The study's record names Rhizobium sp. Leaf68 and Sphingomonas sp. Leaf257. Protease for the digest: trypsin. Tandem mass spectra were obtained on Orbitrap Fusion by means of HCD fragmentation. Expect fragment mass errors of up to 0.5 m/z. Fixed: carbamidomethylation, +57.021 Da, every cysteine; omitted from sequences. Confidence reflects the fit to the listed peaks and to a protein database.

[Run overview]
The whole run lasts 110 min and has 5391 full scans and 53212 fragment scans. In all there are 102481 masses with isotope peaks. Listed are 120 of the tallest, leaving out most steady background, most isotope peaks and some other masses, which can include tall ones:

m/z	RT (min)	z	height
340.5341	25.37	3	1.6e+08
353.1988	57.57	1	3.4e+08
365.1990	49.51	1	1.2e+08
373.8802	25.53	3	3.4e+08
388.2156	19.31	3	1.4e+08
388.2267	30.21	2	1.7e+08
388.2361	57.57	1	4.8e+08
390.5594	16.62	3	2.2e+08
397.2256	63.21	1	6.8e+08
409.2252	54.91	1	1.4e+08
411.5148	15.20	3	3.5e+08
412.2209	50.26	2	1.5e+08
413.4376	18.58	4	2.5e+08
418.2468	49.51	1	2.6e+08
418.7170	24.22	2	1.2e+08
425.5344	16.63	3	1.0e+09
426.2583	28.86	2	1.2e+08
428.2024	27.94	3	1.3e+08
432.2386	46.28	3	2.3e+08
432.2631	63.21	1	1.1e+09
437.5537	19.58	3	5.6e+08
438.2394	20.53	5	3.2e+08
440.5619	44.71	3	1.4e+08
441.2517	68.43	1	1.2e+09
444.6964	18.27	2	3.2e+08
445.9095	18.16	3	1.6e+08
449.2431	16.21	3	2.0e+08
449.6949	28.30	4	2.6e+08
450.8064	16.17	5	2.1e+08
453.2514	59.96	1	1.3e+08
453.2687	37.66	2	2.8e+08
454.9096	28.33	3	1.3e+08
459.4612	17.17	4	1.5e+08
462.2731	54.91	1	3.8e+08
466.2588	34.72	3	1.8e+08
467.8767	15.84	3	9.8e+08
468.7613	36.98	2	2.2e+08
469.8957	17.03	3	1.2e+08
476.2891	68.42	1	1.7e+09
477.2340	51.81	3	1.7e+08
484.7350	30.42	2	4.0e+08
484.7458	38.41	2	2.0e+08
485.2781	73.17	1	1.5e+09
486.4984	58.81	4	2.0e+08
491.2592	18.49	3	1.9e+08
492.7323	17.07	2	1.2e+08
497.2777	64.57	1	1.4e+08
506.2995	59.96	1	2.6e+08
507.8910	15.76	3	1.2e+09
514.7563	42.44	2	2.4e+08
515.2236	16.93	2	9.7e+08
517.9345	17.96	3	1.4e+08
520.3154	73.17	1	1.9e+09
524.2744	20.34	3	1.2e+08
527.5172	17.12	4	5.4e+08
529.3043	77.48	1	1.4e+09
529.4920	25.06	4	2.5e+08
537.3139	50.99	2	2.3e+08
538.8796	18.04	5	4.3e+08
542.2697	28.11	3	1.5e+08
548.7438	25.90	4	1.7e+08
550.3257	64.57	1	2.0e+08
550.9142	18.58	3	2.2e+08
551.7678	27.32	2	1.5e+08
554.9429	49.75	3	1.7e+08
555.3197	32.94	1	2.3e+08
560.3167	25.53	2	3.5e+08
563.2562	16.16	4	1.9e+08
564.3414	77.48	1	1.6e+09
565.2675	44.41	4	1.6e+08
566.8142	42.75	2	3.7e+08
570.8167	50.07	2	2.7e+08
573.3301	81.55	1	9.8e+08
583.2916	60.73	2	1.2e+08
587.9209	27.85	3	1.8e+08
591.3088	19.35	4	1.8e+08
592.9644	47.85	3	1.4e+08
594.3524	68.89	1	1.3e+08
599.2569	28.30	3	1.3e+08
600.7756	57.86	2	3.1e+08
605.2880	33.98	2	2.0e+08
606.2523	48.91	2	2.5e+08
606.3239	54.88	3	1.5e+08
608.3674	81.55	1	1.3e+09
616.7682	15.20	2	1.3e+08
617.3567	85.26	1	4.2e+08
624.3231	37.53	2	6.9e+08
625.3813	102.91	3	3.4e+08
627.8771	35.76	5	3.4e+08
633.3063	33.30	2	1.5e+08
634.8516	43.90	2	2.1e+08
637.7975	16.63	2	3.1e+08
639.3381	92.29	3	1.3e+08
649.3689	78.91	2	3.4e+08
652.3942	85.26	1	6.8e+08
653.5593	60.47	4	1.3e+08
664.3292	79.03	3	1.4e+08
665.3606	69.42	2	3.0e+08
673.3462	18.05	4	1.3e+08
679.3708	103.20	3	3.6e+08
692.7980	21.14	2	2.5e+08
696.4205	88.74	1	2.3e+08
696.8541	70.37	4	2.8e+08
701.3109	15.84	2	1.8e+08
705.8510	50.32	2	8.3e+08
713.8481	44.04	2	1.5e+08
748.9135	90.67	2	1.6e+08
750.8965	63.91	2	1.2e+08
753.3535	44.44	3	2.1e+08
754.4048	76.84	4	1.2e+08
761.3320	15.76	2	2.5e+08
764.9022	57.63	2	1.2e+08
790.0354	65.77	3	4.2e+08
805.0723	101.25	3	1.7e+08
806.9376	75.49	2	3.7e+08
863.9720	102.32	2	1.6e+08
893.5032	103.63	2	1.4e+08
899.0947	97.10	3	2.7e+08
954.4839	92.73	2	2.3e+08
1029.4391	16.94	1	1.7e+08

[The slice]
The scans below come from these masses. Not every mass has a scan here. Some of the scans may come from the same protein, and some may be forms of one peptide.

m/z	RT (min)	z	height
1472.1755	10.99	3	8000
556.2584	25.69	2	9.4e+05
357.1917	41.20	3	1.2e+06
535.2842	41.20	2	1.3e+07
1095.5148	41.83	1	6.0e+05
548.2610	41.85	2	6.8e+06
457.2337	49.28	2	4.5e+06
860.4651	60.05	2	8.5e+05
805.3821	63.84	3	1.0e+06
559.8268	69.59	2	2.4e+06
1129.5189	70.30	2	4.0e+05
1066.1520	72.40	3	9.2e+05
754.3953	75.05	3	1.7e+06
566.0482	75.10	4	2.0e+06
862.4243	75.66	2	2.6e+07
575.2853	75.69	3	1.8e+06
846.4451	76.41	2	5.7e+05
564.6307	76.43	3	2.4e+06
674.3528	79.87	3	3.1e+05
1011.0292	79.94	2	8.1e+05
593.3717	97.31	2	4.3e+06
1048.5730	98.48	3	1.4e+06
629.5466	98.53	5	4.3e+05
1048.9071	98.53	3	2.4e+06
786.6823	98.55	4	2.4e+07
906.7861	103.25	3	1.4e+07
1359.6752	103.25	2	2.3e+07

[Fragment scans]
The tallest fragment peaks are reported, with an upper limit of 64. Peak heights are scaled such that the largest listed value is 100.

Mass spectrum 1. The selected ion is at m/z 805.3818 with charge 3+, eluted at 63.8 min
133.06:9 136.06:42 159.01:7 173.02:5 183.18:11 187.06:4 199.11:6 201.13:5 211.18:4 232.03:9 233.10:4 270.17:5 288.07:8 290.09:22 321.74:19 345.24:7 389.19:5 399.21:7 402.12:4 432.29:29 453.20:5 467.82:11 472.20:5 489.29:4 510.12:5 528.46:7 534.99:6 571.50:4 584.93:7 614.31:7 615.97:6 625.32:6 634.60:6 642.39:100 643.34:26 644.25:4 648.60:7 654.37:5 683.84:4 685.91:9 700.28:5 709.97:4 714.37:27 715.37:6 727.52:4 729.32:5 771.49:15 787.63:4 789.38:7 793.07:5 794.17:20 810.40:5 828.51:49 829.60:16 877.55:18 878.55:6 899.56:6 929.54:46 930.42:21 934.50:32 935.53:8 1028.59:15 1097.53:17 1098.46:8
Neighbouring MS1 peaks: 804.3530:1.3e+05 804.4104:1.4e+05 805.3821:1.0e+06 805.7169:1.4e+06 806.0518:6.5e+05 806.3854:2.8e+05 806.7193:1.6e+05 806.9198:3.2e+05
Peptide call: RIEEGEYGYCEVTGEPISLGR (99%)
Identified fragments: 136.06 immonium Y; 232.03 y2; 270.17 b2; 321.74 y6 2+; 345.24 y3; 399.21 b3; 432.29 y4; 467.82 b8 2+; 642.39 y6; 643.34 y6 isotope; 714.37 b6; 715.37 b6 isotope; 771.49 y7; 794.17 b13 2+; 828.51 y8; 829.60 y8 isotope; 877.55 b7; 878.55 b7 isotope; 929.54 y9; 930.42 y9 isotope; 934.50 b8; 1028.59 y10; 1097.53 b9; 1098.46 b9 isotope

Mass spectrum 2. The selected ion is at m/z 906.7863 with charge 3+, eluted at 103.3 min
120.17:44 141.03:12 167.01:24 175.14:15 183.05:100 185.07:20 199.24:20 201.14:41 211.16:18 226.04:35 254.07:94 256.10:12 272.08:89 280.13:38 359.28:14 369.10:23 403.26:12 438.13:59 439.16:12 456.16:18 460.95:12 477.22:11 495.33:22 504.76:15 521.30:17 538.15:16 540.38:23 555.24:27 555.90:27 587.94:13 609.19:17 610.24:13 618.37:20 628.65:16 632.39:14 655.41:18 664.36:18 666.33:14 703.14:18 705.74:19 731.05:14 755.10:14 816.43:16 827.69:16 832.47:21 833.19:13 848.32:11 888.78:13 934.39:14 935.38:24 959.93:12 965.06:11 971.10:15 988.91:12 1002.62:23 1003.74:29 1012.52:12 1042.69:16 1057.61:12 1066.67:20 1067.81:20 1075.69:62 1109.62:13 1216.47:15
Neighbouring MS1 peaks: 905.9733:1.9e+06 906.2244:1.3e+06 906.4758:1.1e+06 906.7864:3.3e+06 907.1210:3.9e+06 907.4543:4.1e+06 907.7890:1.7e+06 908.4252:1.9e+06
Peptide call: [Acetyl]-ASAPSLPLFYNGLEPLSSEAHANYK (90%)
Identified fragments: 120.17 immonium F; 183.05 b2-H2O; 201.14 b2; 254.07 b3-H2O; 272.08 b3; 369.10 b4; 456.16 b5; 495.33 y4; 632.39 y5; 666.33 b7; 832.47 y7; 1066.67 y19-H2O 2+; 1075.69 y19 2+

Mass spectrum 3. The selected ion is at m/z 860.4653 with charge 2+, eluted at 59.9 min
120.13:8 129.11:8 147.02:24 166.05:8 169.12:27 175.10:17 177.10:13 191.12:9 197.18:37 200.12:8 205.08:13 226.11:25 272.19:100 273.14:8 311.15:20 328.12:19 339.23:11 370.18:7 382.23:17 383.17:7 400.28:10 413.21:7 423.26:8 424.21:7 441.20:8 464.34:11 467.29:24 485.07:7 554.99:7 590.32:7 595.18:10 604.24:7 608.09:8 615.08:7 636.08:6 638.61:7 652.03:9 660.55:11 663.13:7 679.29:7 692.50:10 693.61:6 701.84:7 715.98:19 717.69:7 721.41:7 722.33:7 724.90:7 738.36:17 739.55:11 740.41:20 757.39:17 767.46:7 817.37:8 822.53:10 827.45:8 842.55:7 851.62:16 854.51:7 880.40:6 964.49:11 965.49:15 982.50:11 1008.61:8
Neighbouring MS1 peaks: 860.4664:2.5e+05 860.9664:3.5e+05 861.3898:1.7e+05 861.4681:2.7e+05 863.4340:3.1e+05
Peptide call: QAQLGKMPQPQLQPVG (99%)
Identified fragments: 175.10 y2; 200.12 b2; 272.19 y3; 311.15 b3-NH3; 328.12 b3; 382.23 y4-H2O; 400.28 y4; 413.21 a4; 423.26 b4-H2O; 441.20 b4; 721.41 y7-NH3; 738.36 y7; 740.41 b7-NH3; 757.39 b7; 851.62 precursor-H2O 2+; 854.51 b8; 964.49 b9-H2O; 965.49 b9-NH3; 982.50 b9

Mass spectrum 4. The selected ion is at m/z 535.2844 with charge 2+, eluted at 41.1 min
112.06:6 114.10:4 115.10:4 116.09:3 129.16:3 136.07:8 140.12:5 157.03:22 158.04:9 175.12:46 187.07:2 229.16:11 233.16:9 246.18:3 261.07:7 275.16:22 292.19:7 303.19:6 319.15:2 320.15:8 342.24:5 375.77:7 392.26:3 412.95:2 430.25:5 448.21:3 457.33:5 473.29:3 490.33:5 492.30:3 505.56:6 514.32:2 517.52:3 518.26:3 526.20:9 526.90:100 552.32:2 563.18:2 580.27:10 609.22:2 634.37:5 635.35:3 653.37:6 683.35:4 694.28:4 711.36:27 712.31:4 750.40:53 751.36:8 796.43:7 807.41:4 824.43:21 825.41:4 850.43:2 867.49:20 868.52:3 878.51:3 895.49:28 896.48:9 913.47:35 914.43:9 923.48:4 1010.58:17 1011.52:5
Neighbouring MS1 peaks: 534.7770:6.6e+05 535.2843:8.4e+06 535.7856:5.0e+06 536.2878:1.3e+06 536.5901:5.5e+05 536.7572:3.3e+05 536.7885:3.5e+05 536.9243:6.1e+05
Peptide call: RYPYMLAR (99%)
Identified fragments: 129.16 a1; 136.07 immonium Y; 157.03 y1-H2O; 175.12 y1; 229.16 y2-NH3; 246.18 y2; 292.19 a2; 303.19 b2-NH3; 320.15 b2; 342.24 y3-NH3; 375.77 y6 2+; 457.33 y7 2+; 473.29 y4-NH3; 490.33 y4; 526.20 precursor-H2O 2+; 552.32 a4; 563.18 b4-NH3; 580.27 b4; 653.37 y5; 683.35 a5; 694.28 b5-NH3; 711.36 b5; 712.31 b5 isotope; 750.40 y6; 751.36 y6 isotope; 796.43 a6; 807.41 b6-NH3; 824.43 b6; 825.41 b6 isotope; 867.49 a7; 878.51 b7-NH3; 895.49 b7; 913.47 y7; 914.43 y7 isotope

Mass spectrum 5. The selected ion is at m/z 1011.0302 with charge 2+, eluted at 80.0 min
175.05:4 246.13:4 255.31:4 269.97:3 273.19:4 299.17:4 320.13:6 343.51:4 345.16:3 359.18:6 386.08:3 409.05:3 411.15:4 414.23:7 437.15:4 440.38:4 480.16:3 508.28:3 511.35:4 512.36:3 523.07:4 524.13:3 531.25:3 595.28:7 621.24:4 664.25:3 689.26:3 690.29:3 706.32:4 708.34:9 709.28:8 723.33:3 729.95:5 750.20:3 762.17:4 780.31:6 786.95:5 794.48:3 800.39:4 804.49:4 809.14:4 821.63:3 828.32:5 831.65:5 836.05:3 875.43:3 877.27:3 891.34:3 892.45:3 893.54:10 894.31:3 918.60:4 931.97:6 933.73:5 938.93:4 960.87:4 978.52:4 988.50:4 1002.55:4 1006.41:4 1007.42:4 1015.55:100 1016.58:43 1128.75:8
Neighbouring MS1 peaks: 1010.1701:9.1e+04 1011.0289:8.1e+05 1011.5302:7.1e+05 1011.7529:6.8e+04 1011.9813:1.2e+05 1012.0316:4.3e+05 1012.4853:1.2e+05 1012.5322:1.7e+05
Peptide call: IGQSCYLAIPSGAASSVIAR (98%)
Identified fragments: 175.05 y1; 246.13 y2; 299.17 b3; 359.18 y3; 386.08 b4; 440.38 y4-H2O; 794.48 a7; 804.49 b7-H2O; 831.65 y9; 875.43 b8-H2O; 893.54 b8; 918.60 y10; 978.52 a9; 988.50 b9-H2O; 1006.41 b9; 1015.55 y11; 1016.58 y11 isotope; 1128.75 y12

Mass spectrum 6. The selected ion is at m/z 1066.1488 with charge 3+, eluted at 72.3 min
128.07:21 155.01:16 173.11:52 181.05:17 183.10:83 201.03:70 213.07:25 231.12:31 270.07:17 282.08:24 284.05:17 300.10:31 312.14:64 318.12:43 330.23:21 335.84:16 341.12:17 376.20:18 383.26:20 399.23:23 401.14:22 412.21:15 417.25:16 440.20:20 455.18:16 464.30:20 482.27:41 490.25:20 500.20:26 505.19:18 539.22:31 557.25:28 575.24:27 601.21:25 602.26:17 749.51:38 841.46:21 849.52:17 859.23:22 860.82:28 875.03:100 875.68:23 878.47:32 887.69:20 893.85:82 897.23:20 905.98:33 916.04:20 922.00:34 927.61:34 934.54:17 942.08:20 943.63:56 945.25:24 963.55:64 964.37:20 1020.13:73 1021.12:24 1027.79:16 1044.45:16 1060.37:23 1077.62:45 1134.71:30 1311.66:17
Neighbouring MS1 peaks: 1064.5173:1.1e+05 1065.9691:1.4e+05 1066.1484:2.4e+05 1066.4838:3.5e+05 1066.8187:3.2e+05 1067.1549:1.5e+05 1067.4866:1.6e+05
Peptide call: VTESTGPDAANDLDENYRPSADEPFMNLK (90%)
Identified fragments: 173.11 a2; 183.10 b2-H2O; 201.03 b2; 312.14 b3-H2O; 330.23 b3; 399.23 b4-H2O; 417.25 b4; 490.25 a5; 500.20 b5-H2O; 505.19 y4; 557.25 b6-H2O; 575.24 b6; 749.51 y6; 841.46 y14 2+; 875.03 y23 3+; 878.47 y7; 893.85 y24 3+; 897.23 b17 2+ or y15-H2O 2+; 905.98 y15 2+; 927.61 y25 3+; 963.55 y16 2+; 1020.13 y17 2+; 1060.37 precursor-H2O 3+; 1077.62 y18 2+; 1134.71 y19 2+; 1311.66 y23 2+

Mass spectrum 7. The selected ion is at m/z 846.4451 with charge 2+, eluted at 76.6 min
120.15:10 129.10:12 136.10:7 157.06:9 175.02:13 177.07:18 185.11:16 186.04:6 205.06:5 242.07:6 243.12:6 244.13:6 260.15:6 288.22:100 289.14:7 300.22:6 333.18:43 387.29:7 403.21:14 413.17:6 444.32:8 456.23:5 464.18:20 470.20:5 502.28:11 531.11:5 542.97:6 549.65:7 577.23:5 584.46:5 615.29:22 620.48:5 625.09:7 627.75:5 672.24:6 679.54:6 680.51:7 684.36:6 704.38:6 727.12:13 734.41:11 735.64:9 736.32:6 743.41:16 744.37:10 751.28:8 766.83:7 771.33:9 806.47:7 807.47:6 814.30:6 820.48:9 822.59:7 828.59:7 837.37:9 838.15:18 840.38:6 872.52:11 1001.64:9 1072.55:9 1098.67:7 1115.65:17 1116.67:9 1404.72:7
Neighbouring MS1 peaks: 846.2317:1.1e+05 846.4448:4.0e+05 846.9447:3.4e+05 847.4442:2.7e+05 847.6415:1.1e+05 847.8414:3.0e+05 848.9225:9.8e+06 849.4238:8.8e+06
Peptide call: GFQMINEEKLVDLR (99%)
Identified fragments: 120.15 immonium F; 157.06 y1-H2O; 175.02 y1; 177.07 a2; 205.06 b2; 288.22 y2; 333.18 b3; 403.21 y3; 464.18 b4; 502.28 y4; 577.23 b5; 615.29 y5; 680.51 y11 2+; 743.41 y6; 820.48 b7; 837.37 precursor-H2O 2+; 872.52 y7; 1001.64 y8; 1098.67 y9-NH3; 1115.65 y9; 1116.67 y9 isotope; 1404.72 b12

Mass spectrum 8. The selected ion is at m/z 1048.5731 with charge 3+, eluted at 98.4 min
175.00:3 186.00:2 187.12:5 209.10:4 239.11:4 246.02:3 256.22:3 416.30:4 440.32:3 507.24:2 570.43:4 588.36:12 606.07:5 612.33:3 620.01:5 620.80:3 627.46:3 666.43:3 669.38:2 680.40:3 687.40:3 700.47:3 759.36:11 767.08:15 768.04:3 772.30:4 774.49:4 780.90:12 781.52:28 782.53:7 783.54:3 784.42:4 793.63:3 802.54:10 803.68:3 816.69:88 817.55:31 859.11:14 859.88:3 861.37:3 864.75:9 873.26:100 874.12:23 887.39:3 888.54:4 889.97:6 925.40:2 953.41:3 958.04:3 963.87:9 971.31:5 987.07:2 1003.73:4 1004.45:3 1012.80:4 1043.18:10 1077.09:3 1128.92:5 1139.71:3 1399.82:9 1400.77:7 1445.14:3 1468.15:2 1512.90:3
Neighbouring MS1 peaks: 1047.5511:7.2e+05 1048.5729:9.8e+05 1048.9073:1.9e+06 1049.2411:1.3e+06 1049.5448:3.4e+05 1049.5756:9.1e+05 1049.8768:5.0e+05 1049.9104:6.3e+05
Peptide call: VRPQETAPFLVGQHAIPVTVDEFPLVQR (99%)
Identified fragments: 239.11 b2-NH3; 256.22 b2; 440.32 b8 2+; 570.43 b10 2+; 612.33 y5; 620.01 b11 2+; 700.47 y12 2+; 759.36 y6; 780.90 b14 2+; 816.69 b15 2+; 873.26 b16 2+; 888.54 y7; 963.87 y26 3+; 971.31 b18 2+; 1128.92 b21 2+; 1139.71 b10; 1399.82 y12; 1400.77 y12 isotope; 1512.90 y13

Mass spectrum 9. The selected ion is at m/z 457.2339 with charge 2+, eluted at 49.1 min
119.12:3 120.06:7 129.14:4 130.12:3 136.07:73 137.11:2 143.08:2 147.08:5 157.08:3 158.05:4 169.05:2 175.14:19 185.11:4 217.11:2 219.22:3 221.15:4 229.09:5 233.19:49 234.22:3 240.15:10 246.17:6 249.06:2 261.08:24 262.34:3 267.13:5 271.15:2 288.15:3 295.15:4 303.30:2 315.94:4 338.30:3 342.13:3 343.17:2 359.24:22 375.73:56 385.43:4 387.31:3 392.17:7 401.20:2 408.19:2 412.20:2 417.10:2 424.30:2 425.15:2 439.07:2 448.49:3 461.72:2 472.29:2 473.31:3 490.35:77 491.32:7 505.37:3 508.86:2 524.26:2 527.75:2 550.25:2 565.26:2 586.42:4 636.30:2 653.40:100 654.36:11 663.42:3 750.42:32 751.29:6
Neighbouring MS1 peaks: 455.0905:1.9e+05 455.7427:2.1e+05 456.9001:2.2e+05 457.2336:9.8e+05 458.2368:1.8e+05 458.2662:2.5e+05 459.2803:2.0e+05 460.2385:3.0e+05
Against scan 4, the neutral mass is about 156.10 Da lighter. Shared peaks include scan 4's y1, y2, y4, y5, y6 and y6 2+.
Peptide call: YPYMLAR (95%)
Identified fragments: 157.08 y1-H2O; 175.14 y1; 233.19 a2; 246.17 y2; 261.08 b2; 359.24 y3; 375.73 y6 2+; 472.29 y4-H2O; 473.31 y4-NH3; 490.35 y4; 491.32 y4 isotope; 636.30 y5-NH3; 653.40 y5; 654.36 y5 isotope; 750.42 y6; 751.29 y6 isotope

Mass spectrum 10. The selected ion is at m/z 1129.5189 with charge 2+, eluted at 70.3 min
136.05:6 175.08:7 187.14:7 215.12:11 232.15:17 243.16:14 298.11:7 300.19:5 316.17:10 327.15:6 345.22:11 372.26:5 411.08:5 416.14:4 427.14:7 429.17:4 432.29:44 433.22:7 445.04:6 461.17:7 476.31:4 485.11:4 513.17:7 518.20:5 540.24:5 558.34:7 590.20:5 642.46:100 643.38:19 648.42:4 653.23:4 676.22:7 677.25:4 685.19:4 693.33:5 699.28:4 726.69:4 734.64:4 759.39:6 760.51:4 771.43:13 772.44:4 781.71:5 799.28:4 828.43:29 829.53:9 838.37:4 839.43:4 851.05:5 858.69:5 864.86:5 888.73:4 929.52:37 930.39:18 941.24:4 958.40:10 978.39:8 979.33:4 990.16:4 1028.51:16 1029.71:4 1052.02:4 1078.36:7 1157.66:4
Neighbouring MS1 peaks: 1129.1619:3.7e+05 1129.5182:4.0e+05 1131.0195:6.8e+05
Against scan 1, this peptide measures about 156.10 Da lighter. The peaks in common include scan 1's y2, y3, y4, y6, y7, y8, y9 and y10. Shifted by that mass: that scan's b3 to 243.16 (b2 here), b6 to 558.34 (b5 here).
Peptide call: IEEGEYGYCEVTGEPISLGR (99%)
Identified fragments: 136.05 immonium Y; 175.08 y1; 215.12 a2 or y2-NH3; 232.15 y2; 243.16 b2; 327.15 y3-H2O; 345.22 y3; 372.26 b3; 429.17 b4; 432.29 y4; 433.22 y4 isotope; 540.24 b5-H2O; 558.34 b5; 642.46 y6; 643.38 y6 isotope; 693.33 a6; 771.43 y7; 772.44 y7 isotope; 828.43 y8; 829.53 y8 isotope; 851.05 y15 2+; 929.52 y9; 930.39 y9 isotope; 1028.51 y10; 1029.71 y10 isotope; 1157.66 y11

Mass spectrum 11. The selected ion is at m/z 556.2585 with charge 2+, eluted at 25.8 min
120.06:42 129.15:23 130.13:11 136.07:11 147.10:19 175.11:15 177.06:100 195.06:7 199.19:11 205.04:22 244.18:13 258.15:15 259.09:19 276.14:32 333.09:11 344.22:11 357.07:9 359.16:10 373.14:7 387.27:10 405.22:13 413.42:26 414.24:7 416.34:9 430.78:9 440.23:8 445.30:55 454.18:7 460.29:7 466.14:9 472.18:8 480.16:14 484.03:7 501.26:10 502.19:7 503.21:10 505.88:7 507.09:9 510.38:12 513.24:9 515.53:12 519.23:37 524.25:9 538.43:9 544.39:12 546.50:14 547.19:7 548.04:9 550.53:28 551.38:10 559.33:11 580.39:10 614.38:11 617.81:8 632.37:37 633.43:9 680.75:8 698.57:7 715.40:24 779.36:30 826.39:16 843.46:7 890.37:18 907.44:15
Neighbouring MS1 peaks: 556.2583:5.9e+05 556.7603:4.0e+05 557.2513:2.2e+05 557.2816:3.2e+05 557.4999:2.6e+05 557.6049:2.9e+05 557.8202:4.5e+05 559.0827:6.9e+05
Peptide call: GFQM[Oxidation]INEEK (99%)
Identified fragments: 120.06 immonium F; 129.15 y1-H2O; 147.10 y1; 177.06 a2; 205.04 b2; 258.15 y2-H2O; 259.09 y2-NH3; 276.14 y2; 333.09 b3; 405.22 y3; 445.30 y7-H2O 2+; 454.18 y7 2+; 480.16 b4; 501.26 y4-H2O; 519.23 y4; 547.19 precursor-H2O 2+; 632.37 y5; 633.43 y5 isotope; 779.36 y6; 890.37 y7-NH3; 907.44 y7

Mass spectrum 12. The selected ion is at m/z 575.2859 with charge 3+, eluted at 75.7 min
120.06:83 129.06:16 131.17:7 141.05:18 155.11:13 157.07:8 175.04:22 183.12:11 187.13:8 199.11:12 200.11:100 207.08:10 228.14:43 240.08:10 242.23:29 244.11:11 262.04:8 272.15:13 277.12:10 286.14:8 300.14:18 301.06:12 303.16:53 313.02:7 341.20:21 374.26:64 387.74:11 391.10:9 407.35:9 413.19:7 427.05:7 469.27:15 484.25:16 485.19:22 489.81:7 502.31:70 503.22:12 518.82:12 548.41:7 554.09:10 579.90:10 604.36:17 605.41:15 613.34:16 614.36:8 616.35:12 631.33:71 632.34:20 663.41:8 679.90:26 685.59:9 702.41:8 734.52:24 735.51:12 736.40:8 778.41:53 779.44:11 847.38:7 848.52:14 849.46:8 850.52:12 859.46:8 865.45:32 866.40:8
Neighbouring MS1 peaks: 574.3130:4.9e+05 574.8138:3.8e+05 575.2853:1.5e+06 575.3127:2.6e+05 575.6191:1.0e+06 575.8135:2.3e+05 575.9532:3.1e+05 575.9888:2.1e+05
Peptide call: NILQFNESFEQAGAR (99%)
Identified fragments: 120.06 immonium F; 157.07 y1-H2O; 175.04 y1; 200.11 a2; 228.14 b2; 286.14 y3-NH3; 303.16 y3; 341.20 b3; 374.26 y4; 469.27 b4; 484.25 y5-H2O; 502.31 y5; 503.22 y5 isotope; 613.34 y6-H2O; 614.36 y6-H2O isotope; 616.35 b5; 631.33 y6; 632.34 y6 isotope; 702.41 a6 or b12-H2O 2+; 778.41 y7; 779.44 y7 isotope; 847.38 y8-H2O; 859.46 b7; 865.45 y8; 866.40 y8 isotope

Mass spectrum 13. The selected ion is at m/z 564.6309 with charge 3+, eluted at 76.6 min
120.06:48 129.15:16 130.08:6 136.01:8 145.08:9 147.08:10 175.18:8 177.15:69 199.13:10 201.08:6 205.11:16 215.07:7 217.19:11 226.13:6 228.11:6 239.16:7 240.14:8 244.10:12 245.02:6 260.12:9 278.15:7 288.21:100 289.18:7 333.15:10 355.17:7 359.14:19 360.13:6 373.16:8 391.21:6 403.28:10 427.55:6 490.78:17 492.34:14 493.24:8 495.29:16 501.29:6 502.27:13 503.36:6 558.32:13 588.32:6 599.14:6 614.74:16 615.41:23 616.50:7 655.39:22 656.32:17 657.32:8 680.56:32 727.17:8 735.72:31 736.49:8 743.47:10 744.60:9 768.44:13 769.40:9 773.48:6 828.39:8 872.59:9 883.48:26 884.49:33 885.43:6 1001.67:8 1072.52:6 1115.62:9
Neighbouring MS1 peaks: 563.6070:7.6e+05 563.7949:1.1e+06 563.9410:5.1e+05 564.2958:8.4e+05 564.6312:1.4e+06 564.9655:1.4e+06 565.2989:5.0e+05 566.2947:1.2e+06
The same neutral mass as scan 7, at another charge and at about the same time. The peaks in common include scan 7's y3, y4, y5, y6, y7, y8, y9 and y11 2+.
Peptide call: GFQMINEEKLVDLR (99%)
Identified fragments: 120.06 immonium F; 175.18 y1; 177.15 a2; 205.11 b2; 288.21 y2; 333.15 b3; 403.28 y3; 492.34 y8-H2O 2+; 501.29 y8 2+; 502.27 y4; 503.36 y4 isotope; 558.32 y9 2+; 614.74 y10 2+; 615.41 y5; 616.50 y5 isotope; 680.56 y11 2+; 743.47 y6; 872.59 y7; 1001.67 y8; 1115.62 y9

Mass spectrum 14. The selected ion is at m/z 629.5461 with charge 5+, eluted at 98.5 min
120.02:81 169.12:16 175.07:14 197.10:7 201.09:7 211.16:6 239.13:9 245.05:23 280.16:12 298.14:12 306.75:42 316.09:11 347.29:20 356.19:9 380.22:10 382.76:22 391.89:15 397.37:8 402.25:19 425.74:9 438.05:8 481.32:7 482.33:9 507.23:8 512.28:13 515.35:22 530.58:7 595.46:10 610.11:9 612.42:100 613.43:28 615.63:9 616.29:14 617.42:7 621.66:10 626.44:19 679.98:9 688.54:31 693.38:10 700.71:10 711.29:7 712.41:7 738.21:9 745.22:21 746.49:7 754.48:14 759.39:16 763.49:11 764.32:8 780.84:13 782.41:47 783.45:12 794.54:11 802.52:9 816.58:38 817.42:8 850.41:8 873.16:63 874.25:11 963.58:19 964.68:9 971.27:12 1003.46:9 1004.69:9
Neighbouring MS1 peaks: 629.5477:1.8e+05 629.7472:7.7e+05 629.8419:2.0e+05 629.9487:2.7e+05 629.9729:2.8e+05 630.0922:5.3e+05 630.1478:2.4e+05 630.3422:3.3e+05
The same neutral mass as scan 8, in a different charge state and at about the same time. Shared peaks include that scan's b14 2+, b15 2+, b16 2+, b18 2+, y5 and y6.
Peptide call: VRPQETAPFLVGQHAIPVTVDEFPLVQR (99%)
Identified fragments: 120.02 immonium F; 175.07 y1; 239.13 b2-NH3; 306.75 y5 2+; 356.19 b6 2+; 380.22 y6 2+; 391.89 b7 2+; 402.25 y3; 481.32 b4; 515.35 y4; 612.42 y5; 613.43 y5 isotope; 693.38 b6-H2O; 711.29 b6; 759.39 y6; 780.84 b14 2+; 782.41 b7; 783.45 b7 isotope; 816.58 b15 2+; 873.16 b16 2+; 971.27 b18 2+; 1003.46 y8

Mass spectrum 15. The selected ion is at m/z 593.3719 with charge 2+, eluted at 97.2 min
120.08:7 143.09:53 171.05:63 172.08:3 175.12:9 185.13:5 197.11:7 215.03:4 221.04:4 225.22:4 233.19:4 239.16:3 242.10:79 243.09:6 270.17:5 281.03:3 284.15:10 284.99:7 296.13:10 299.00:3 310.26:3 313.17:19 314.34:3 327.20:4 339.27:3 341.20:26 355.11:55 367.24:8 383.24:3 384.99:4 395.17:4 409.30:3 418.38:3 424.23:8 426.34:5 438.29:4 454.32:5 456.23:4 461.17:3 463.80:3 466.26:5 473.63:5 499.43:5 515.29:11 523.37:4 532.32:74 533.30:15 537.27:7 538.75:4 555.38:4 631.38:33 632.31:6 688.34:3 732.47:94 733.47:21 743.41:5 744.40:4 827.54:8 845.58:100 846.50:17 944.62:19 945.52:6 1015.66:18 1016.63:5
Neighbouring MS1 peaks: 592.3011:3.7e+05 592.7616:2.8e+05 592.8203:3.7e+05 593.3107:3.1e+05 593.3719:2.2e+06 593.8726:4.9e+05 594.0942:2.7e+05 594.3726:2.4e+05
Peptide call: AVAVLTVPFIR (99%)
Identified fragments: 120.08 immonium F; 143.09 a2; 171.05 b2; 175.12 y1; 242.10 b3; 270.17 y2-H2O; 313.17 a4; 341.20 b4; 426.34 a5; 454.32 b5; 515.29 y4-NH3; 532.32 y4; 533.30 y4 isotope; 537.27 b6-H2O; 555.38 b6; 631.38 y5; 632.31 y5 isotope; 732.47 y6; 827.54 y7-H2O; 845.58 y7; 846.50 y7 isotope; 944.62 y8; 945.52 y8 isotope; 1015.66 y9; 1016.63 y9 isotope

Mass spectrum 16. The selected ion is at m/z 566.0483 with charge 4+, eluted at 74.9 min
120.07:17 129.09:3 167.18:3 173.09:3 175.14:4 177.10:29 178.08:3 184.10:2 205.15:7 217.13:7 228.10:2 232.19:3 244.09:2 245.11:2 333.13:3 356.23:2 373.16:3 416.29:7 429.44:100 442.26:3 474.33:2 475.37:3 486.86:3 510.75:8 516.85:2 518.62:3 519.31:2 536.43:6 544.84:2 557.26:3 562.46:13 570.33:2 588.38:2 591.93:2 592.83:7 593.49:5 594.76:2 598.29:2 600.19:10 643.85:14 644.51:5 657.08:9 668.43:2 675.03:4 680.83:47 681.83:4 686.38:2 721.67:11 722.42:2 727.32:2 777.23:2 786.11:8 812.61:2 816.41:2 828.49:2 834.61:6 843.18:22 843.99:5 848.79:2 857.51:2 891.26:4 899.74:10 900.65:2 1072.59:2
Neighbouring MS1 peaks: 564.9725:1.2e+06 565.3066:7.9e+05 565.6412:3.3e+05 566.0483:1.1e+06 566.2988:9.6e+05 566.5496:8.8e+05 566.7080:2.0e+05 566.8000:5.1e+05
Against scan 7, this peptide measures about 569.29 Da heavier. The peaks in common include that scan's b2, b3 and y1. Moved by the same mass: that scan's y2 to 857.51 (y7 here).
Peptide call: GFQMINEEKLVDLRGDQLR (99%)
Identified fragments: 120.07 immonium F; 175.14 y1; 177.10 a2; 205.15 b2; 333.13 b3; 416.29 y3; 429.44 y7 2+; 486.86 y8 2+; 536.43 y9 2+; 562.46 y14 3+; 588.38 y5; 592.83 y10 2+; 600.19 y15 3+; 643.85 y16 3+; 657.08 y11 2+; 680.83 y17-H2O 3+ or y17-NH3 3+; 721.67 y12 2+; 786.11 y13 2+; 843.18 y14 2+; 857.51 y7; 899.74 y15 2+

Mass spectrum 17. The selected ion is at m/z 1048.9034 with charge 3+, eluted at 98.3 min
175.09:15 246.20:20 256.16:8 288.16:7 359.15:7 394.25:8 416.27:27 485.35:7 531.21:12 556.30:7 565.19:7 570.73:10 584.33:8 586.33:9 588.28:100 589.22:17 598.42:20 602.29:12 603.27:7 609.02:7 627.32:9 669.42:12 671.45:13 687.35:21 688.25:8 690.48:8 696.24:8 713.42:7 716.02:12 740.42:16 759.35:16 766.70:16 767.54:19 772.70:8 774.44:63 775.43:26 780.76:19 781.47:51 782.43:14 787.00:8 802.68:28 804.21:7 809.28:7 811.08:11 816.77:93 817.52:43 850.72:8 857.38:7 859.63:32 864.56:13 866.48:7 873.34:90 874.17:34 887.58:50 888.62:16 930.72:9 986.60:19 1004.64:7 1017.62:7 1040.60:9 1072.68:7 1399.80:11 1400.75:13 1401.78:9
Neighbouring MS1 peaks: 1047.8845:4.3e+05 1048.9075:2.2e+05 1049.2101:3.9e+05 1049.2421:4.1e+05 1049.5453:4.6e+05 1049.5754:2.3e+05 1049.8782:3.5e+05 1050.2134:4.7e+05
Peptide call: VRPQETAPFLVGQHAIPVTVDEFPLVQR picked at isotope +1 (40%) / VRPQETAPFLVGQ[Deamidated]HAIPVTVDEFPLVQR (30%)
The 1 Da shift has two readings: isotope or deamidation.
Identified fragments (best match): 175.09 y1; 256.16 b2; 570.73 b10 2+; 602.29 y10 2+; 669.42 y18 3+; 759.35 y6; 780.76 b14 2+; 816.77 b15 2+; 873.34 b16 2+; 1399.80 y12

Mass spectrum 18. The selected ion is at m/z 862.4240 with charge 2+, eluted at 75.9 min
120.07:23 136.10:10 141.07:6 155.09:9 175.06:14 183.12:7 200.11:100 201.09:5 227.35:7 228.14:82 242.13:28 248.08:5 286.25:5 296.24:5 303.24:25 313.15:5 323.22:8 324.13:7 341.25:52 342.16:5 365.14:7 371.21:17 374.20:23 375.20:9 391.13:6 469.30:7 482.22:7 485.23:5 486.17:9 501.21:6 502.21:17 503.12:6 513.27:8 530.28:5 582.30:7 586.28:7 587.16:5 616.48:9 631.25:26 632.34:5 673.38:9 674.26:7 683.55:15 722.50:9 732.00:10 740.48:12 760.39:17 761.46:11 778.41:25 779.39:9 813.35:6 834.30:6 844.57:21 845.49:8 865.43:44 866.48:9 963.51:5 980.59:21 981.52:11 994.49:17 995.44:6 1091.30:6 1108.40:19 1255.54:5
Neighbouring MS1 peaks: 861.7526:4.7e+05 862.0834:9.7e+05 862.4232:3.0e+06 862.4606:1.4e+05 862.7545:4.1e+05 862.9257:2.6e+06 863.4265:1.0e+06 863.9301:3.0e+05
Same neutral mass as scan 12, in a different charge state and at about the same time. The peaks in common include that scan's b5, y1, y3, y4, y5, y6, y7 and y8.
Peptide call: NILQFNESFEQAGAR (99%)
Identified fragments: 120.07 immonium F; 175.06 y1; 200.11 a2; 228.14 b2; 286.25 y3-NH3; 303.24 y3; 313.15 a3; 323.22 b3-H2O; 341.25 b3; 374.20 y4; 469.30 b4; 485.23 y5-NH3; 502.21 y5; 503.12 y5 isotope; 616.48 b5; 631.25 y6; 632.34 y6 isotope; 683.55 y12-H2O 2+; 760.39 y7-H2O; 761.46 y7-H2O isotope; 778.41 y7; 779.39 y7 isotope; 865.43 y8; 866.48 y8 isotope; 994.49 y9; 995.44 y9 isotope; 1108.40 y10; 1255.54 y11

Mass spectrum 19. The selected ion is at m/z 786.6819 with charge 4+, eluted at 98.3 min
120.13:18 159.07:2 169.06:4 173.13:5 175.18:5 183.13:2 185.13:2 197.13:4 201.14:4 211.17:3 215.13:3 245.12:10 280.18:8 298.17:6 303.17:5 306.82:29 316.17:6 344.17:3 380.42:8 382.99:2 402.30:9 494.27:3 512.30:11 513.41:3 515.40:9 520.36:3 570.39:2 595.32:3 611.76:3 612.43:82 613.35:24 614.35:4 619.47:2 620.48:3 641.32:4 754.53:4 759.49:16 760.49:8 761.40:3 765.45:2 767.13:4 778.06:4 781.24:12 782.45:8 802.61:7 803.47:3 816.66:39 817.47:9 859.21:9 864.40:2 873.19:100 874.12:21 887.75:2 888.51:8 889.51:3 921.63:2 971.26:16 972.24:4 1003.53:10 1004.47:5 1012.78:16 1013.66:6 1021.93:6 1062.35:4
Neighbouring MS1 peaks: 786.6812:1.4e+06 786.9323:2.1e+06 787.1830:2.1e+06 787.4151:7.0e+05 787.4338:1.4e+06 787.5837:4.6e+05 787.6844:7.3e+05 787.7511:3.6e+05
Same neutral mass as scan 8, at another charge and at about the same time. The peaks in common include that scan's b10 2+, b14 2+, b15 2+, b16 2+, b18 2+, y5, y6 and y7.
Peptide call: VRPQETAPFLVGQHAIPVTVDEFPLVQR (99%)
Identified fragments: 120.13 immonium F; 175.18 y1; 303.17 y2; 306.82 y5 2+; 402.30 y3; 515.40 y4; 570.39 b10 2+; 612.43 y5; 613.35 y5 isotope; 759.49 y6; 760.49 y6 isotope; 765.45 b7-NH3; 781.24 b14 2+; 816.66 b15 2+; 873.19 b16 2+; 888.51 y7; 889.51 y7 isotope; 921.63 b17 2+; 971.26 b18 2+; 1003.53 y8; 1004.47 y8 isotope; 1012.78 b19-H2O 2+

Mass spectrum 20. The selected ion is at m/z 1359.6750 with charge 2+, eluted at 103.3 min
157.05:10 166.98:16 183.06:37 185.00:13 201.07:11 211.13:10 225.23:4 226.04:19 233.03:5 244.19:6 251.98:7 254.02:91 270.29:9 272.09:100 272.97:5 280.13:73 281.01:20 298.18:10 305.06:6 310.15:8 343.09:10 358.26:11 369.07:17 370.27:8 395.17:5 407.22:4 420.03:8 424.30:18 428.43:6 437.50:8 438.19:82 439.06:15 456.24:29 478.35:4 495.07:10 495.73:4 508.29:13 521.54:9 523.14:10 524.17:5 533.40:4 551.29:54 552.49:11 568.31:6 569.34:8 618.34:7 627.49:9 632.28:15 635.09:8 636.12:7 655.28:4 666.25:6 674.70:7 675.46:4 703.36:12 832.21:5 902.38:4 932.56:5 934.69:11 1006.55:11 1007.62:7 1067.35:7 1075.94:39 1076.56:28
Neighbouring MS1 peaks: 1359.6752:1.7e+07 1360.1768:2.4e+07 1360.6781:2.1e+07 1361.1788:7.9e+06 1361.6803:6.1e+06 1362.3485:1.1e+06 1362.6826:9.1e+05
Same neutral mass as scan 2, in a different charge state and at about the same time. Shared peaks include scan 2's b2, b3, b4, b5, b7, y5 and y19 2+.
Peptide call: [Acetyl]-ASAPSLPLFYNGLEPLSSEAHANYK (99%)
Identified fragments: 183.06 b2-H2O; 201.07 b2; 244.19 a3; 254.02 b3-H2O; 272.09 b3; 310.15 y2; 369.07 b4; 407.22 y3-NH3; 424.30 y3; 438.19 b5-H2O; 439.06 b5-H2O isotope; 456.24 b5; 551.29 b6-H2O; 569.34 b6; 632.28 y5; 666.25 b7; 703.36 y6; 902.38 y8-NH3; 1006.55 y9; 1007.62 y9 isotope; 1075.94 y19 2+

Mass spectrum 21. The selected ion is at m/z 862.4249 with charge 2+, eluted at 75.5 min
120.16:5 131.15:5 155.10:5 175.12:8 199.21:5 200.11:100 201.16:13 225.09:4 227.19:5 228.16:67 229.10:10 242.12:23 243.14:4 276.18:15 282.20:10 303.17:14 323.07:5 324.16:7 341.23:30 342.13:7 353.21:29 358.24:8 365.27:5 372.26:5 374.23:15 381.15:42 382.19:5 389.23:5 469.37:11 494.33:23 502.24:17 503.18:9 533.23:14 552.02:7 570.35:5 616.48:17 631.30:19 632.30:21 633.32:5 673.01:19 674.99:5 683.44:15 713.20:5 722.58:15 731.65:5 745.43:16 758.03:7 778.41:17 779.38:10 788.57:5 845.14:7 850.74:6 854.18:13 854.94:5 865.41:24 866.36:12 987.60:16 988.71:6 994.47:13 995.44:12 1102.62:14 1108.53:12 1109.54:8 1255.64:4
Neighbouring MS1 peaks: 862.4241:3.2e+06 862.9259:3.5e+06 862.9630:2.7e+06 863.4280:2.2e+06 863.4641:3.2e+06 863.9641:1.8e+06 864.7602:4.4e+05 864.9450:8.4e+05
The same neutral mass as scan 12, at another charge and at about the same time. Shared peaks include that scan's b5, y1, y3, y4, y5, y6, y7 and y8.
Peptide call: NILQFNESFEQAGAR (99%)
Identified fragments: 120.16 immonium F; 175.12 y1; 200.11 a2; 228.16 b2; 303.17 y3; 324.16 b3-NH3; 341.23 b3; 374.23 y4; 469.37 b4; 502.24 y5; 616.48 b5; 631.30 y6; 683.44 y12-H2O 2+; 778.41 y7; 779.38 y7 isotope; 865.41 y8; 866.36 y8 isotope; 994.47 y9; 1108.53 y10; 1109.54 y10 isotope; 1255.64 y11

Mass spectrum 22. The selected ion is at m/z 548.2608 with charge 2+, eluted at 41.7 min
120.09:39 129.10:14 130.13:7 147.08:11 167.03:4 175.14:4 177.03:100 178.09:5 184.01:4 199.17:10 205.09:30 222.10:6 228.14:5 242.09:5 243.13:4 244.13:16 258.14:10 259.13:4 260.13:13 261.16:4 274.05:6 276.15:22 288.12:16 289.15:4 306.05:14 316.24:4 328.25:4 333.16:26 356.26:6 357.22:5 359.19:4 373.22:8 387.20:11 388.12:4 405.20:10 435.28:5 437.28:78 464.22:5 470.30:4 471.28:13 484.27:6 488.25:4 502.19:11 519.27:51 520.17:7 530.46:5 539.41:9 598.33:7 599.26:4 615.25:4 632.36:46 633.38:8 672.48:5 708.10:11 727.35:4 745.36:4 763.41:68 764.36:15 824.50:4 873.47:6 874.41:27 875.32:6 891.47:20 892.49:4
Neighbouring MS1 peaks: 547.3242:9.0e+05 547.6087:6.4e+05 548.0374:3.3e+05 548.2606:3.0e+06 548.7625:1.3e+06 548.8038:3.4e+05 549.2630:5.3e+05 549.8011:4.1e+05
Relative to scan 11, this peptide measures about 16.00 Da lighter. Shared peaks include that scan's b2, b3, y1, y2, y3, y4 and y5. Moved by the same mass: scan 11's b4 to 464.22, y6 to 763.41, y7 to 891.47.
Peptide call: GFQMINEEK (99%)
Identified fragments: 120.09 immonium F; 129.10 y1-H2O; 147.08 y1; 177.03 a2; 205.09 b2; 258.14 y2-H2O; 260.13 y4 2+; 276.15 y2; 316.24 b3-NH3; 333.16 b3; 373.22 y6-H2O 2+; 387.20 y3-H2O; 405.20 y3; 437.28 y7-H2O 2+; 464.22 b4; 502.19 y4-NH3; 519.27 y4; 520.17 y4 isotope; 539.41 precursor-H2O 2+; 615.25 y5-NH3; 632.36 y5; 633.38 y5 isotope; 745.36 y6-H2O; 763.41 y6; 764.36 y6 isotope; 873.47 y7-H2O; 874.41 y7-NH3; 875.32 y7-NH3 isotope; 891.47 y7; 892.49 y7 isotope

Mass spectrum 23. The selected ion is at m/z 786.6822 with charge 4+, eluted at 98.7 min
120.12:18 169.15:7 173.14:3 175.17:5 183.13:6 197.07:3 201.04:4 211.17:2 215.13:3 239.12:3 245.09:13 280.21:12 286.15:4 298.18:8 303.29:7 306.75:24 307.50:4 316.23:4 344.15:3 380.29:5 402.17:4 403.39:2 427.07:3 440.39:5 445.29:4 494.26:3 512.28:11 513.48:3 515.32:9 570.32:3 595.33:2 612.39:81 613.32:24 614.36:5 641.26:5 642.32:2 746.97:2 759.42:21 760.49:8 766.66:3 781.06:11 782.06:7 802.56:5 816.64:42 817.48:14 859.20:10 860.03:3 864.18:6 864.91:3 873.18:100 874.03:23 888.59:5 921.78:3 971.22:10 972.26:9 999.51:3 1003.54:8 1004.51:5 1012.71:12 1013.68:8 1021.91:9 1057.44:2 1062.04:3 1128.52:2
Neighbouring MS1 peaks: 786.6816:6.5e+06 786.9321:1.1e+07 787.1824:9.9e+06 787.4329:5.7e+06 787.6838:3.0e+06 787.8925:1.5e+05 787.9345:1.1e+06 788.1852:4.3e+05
The same precursor as scan 19 and at about the same time. The peaks in common include scan 19's y1, y2, y3, y4, y5, y5 2+, y6 and y8.
Peptide call: VRPQETAPFLVGQHAIPVTVDEFPLVQR (99%)
Identified fragments: 120.12 immonium F; 175.17 y1; 239.12 b2-NH3; 286.15 y2-NH3; 303.29 y2; 306.75 y5 2+; 380.29 y6 2+; 402.17 y3; 440.39 b8 2+; 515.32 y4; 570.32 b10 2+; 595.33 y5-NH3; 612.39 y5; 613.32 y5 isotope; 759.42 y6; 760.49 y6 isotope; 781.06 b14 2+; 816.64 b15 2+; 873.18 b16 2+; 971.22 b18 2+; 1003.54 y8; 1004.51 y8 isotope; 1012.71 b19-H2O 2+; 1021.91 b19 2+; 1128.52 b21 2+

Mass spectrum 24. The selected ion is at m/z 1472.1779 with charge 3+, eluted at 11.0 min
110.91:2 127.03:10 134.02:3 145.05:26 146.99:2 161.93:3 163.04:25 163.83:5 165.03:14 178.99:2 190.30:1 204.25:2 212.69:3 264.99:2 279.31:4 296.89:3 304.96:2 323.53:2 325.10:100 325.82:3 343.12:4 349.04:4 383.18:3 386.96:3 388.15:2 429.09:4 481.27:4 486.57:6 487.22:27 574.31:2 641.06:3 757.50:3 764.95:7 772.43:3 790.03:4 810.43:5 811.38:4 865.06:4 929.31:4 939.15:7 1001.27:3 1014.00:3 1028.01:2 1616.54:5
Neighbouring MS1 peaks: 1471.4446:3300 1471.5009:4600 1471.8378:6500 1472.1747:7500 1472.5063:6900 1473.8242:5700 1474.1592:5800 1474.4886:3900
Peptide call: unassigned

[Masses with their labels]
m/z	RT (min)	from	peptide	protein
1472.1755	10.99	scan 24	unassigned	-
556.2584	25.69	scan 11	GFQM[Oxidation]INEEK	SapC family protein (A0ABU5LN72)
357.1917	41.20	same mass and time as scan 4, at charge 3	RYPYMLAR	SapC family protein (A0ABU5LN72)
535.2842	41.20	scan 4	RYPYMLAR	SapC family protein (A0ABU5LN72)
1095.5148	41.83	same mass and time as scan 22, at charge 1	GFQMINEEK	SapC family protein (A0ABU5LN72)
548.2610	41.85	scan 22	GFQMINEEK	SapC family protein (A0ABU5LN72)
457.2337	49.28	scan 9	YPYMLAR	SapC family protein (A0ABU5LN72)
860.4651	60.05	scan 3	QAQLGKMPQPQLQPVG	SapC family protein (A0ABU5LN72)
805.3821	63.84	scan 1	RIEEGEYGYCEVTGEPISLGR	dksA
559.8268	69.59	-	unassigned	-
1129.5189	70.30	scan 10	IEEGEYGYCEVTGEPISLGR	dksA
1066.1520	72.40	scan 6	VTESTGPDAANDLDENYRPSADEPFMNLK	dksA
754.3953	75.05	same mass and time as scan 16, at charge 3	GFQMINEEKLVDLRGDQLR	SapC family protein (A0ABU5LN72)
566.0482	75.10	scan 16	GFQMINEEKLVDLRGDQLR	SapC family protein (A0ABU5LN72)
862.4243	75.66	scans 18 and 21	NILQFNESFEQAGAR	SapC family protein (A0ABU5LN72)
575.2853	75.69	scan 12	NILQFNESFEQAGAR	SapC family protein (A0ABU5LN72)
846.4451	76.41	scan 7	GFQMINEEKLVDLR	SapC family protein (A0ABU5LN72)
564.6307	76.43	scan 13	GFQMINEEKLVDLR	SapC family protein (A0ABU5LN72)
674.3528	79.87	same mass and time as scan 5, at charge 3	IGQSCYLAIPSGAASSVIAR	IclR family transcriptional regulator (A0ABU5LNK9)
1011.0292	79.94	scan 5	IGQSCYLAIPSGAASSVIAR	IclR family transcriptional regulator (A0ABU5LNK9)
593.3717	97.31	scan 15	AVAVLTVPFIR	IclR family transcriptional regulator (A0ABU5LNK9)
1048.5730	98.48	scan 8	VRPQETAPFLVGQHAIPVTVDEFPLVQR	a variant or close relative of SapC family protein (A0ABU5LN72)
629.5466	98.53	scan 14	VRPQETAPFLVGQHAIPVTVDEFPLVQR	a variant or close relative of SapC family protein (A0ABU5LN72)
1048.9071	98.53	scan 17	VRPQETAPFLVGQHAIPVTVDEFPLVQR picked at isotope +1 (only a guess)	a variant or close relative of SapC family protein (A0ABU5LN72), if the peptide is right
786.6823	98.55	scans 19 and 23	VRPQETAPFLVGQHAIPVTVDEFPLVQR	a variant or close relative of SapC family protein (A0ABU5LN72)
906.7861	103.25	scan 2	[Acetyl]-ASAPSLPLFYNGLEPLSSEAHANYK	SapC family protein (A0ABU5LN72)
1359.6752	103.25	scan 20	[Acetyl]-ASAPSLPLFYNGLEPLSSEAHANYK	SapC family protein (A0ABU5LN72)

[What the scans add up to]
- Scans 1, 6 and 10: 3 peptides of RNA polymerase-binding transcription factor DksA (dksA, A0ABU5LP06, Sphingomonas sanguinis). These scans cover residues 8-36 and 106-126 of its 153 residues.
- Scans 2, 3, 4, 7, 8, 9, 11, 12, 13, 14, 16, 18, 19, 20, 21, 22 and 23: 9 peptides of SapC family protein (N4G62_05025, A0ABU5LN72, Sphingomonas sanguinis) or of its close relatives. Scan 17 may belong here too.
- Scans 5 and 15: 2 peptides of IclR family transcriptional regulator (N4G62_05705, A0ABU5LNK9, Sphingomonas sanguinis). These scans cover residues 107-126 and 218-228 of its 261 residues.